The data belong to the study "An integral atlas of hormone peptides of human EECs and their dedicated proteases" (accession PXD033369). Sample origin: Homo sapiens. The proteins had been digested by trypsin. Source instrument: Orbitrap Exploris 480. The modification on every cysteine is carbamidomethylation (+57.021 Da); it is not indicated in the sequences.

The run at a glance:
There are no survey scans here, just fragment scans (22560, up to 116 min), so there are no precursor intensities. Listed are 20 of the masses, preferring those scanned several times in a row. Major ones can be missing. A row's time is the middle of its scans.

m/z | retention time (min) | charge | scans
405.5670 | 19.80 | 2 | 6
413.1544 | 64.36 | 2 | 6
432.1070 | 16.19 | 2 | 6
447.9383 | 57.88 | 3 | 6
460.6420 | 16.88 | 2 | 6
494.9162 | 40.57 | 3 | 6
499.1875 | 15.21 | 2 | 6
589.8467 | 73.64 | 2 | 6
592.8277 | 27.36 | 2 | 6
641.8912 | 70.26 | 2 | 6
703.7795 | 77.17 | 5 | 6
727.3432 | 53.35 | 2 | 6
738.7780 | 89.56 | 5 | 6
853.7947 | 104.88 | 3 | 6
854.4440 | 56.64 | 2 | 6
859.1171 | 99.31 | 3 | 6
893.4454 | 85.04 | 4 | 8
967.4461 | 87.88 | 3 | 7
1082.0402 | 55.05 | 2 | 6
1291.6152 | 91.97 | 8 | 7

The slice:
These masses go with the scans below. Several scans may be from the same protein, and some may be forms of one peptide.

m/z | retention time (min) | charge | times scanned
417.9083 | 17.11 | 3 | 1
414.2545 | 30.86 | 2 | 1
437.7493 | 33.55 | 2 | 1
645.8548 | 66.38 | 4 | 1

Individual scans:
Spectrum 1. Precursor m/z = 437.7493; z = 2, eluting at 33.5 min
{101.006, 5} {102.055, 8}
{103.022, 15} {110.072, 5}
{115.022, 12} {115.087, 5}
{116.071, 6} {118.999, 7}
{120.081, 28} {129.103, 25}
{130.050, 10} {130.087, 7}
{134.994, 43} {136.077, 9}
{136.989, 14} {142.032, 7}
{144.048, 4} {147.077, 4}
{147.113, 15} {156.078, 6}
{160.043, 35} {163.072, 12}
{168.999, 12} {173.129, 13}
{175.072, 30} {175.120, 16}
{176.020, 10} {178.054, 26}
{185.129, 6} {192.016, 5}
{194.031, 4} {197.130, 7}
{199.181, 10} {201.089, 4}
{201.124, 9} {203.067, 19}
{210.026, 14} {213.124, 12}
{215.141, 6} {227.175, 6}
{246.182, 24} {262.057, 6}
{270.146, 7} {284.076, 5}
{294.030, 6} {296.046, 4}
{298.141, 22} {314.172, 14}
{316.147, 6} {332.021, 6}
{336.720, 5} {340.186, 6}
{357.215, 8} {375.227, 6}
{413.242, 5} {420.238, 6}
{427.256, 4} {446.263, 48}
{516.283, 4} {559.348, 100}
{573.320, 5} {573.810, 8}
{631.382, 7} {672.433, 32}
Ions assigned:
| m/z | ion |
|---|---|
| 102.055 | imm. E |
| 129.103 | y1-H2O+ |
| 130.087 | y1-NH3+ |
| 147.113 | y1+ |
| 175.072 | a2+ |
| 203.067 | b2+ |
| 246.182 | y2+ |
| 298.141 | b3-H2O+ |
| 314.172 | internal IAE |
| 336.720 | y6++ |
| 357.215 | y3-H2O+ |
| 375.227 | y3+ |
| 413.242 | internal IAEV |
| 427.256 | internal IIAE |
| 446.263 | y4+ |
| 559.348 | y5+ |
| 672.433 | y6+ |
Call: DSIIAEVK
Estimated confidence: 99%

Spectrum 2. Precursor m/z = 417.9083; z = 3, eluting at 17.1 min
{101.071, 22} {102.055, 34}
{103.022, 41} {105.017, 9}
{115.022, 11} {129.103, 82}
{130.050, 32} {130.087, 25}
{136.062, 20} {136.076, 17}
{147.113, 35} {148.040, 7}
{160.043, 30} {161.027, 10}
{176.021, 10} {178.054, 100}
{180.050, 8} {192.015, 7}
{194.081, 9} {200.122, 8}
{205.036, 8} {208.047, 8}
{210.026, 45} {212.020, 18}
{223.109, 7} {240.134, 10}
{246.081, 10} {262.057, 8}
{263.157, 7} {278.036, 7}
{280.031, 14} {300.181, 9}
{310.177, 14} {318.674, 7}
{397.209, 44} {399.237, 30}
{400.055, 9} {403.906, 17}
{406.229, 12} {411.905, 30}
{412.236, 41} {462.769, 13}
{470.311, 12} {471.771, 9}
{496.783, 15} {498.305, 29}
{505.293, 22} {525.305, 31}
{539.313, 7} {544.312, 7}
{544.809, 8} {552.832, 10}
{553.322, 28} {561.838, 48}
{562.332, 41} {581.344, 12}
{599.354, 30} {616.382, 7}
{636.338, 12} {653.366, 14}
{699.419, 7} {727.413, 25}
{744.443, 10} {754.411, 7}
Ions assigned:
| m/z | ion |
|---|---|
| 101.071 | imm. Q |
| 102.055 | a1+ |
| 129.103 | y1-H2O+ |
| 130.050 | b1+ |
| 130.087 | y1-NH3+ |
| 136.076 | imm. Y |
| 147.113 | y1+ |
| 200.122 | b3++ |
| 263.157 | y4++ |
| 300.181 | b5++ |
| 310.177 | y2+ |
| 318.674 | y5-NH3++ |
| 397.209 | y3+ |
| 399.237 | b3+ |
| 411.905 | precursor-H2O+++ |
| 412.236 | precursor-NH3+++ |
| 462.769 | b8-H2O++ |
| 470.311 | a4+ |
| 471.771 | b8++ |
| 496.783 | y8-NH3++ |
| 498.305 | b4+ |
| 505.293 | y8++ |
| 525.305 | y4+ |
| 552.832 | y9-H2O++ |
| 553.322 | y9-NH3++ |
| 561.838 | y9++ |
| 581.344 | b5-H2O+ |
| 599.354 | b5+ |
| 636.338 | y5-NH3+ |
| 653.366 | y5+ |
| 699.419 | a6+ |
| 727.413 | b6+ |
| 754.411 | y6+ |
Call: (ac)-SIRVTQKSYK
Estimated confidence: 99%

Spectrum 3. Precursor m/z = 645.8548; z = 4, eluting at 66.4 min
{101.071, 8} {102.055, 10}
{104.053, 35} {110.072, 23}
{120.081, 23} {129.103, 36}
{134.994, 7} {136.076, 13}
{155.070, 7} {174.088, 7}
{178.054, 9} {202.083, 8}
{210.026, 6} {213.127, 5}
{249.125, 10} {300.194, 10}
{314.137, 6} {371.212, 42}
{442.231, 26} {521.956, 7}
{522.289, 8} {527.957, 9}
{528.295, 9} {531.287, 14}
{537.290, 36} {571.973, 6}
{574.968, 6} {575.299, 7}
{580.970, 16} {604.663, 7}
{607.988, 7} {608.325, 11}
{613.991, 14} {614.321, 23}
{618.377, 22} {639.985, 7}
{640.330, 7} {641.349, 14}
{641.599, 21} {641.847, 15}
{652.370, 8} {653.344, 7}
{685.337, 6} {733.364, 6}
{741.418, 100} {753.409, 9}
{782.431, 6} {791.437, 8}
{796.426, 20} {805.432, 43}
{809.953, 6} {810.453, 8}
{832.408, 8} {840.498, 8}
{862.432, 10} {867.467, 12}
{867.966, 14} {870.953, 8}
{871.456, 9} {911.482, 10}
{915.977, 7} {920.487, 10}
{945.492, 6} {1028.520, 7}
Ions assigned:
| m/z | ion |
|---|---|
| 102.055 | a1+ |
| 104.053 | imm. M |
| 110.072 | imm. H |
| 120.081 | imm. F |
| 249.125 | a2+ |
| 300.194 | y3+ |
| 314.137 | internal PTD |
| 371.212 | y7++ |
| 442.231 | internal PTDK |
| 537.290 | b15+++ |
| 580.970 | b16+++ |
| 613.991 | b17+++ |
| 614.321 | b17+++ isotope |
| 641.349 | precursor-H2O++++ |
| 641.599 | precursor-NH3++++ |
| 641.847 | precursor-NH3++++ isotope |
| 652.370 | internal PTDKPL |
| 685.337 | b6+ |
| 741.418 | y7+ |
| 796.426 | b15-H2O++ |
| 805.432 | b15++ |
| 832.408 | b7+ |
| 862.432 | b16-NH3++ |
| 870.953 | b16++ |
| 871.456 | b16++ isotope |
| 911.482 | b17-H2O++ |
| 920.487 | b17++ |
| 945.492 | b8+ |
| 1028.520 | b9-H2O+ |
Call: EFSHIAFLTIKGAGHMVPTDKPLA
Estimated confidence: 85%
Also possible: another sequence or form, 15%

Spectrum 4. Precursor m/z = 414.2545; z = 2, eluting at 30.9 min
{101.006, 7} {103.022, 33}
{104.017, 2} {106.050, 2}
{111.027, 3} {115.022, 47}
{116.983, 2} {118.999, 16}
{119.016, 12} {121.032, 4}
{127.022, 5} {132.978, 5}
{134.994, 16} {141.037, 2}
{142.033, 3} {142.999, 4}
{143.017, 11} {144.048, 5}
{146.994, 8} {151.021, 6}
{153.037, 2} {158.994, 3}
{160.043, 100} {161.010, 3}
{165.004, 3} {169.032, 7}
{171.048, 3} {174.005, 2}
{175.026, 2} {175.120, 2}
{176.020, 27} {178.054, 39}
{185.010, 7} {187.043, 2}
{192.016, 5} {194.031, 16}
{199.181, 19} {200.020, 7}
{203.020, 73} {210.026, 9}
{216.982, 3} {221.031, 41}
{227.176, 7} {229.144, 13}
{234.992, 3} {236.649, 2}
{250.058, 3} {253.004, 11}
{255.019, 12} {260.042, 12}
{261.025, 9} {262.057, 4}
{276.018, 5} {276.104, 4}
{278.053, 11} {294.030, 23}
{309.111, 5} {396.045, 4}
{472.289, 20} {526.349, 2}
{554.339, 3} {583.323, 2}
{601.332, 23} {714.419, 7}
Ions assigned:
| m/z | ion |
|---|---|
| 175.120 | y1+ |
| 199.181 | a2+ |
| 227.176 | b2+ |
| 236.649 | y4++ |
| 472.289 | y4+ |
| 583.323 | y5-H2O+ |
| 601.332 | y5+ |
| 714.419 | y6+ |
Call: IIEPSLR
Estimated confidence: 60%
Also possible: another sequence or form, 40%

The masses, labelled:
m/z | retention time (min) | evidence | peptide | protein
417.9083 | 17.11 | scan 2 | (ac)-SIRVTQKSYK | KRT8 (or a close relative)
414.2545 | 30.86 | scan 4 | IIEPSLR (uncertain) | UBA52, if the peptide is right
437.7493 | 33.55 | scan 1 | DSIIAEVK | KRT8 (or a close relative)
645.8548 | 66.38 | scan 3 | EFSHIAFLTIKGAGHMVPTDKPLA | CTSA

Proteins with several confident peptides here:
- Scans 1 and 2: 2 peptides of Keratin, type II cytoskeletal 8 (KRT8, P05787). These scans cover residues 2-11 and 257-264 of its 483 residues. 1 of the peptides could also come from a close relative.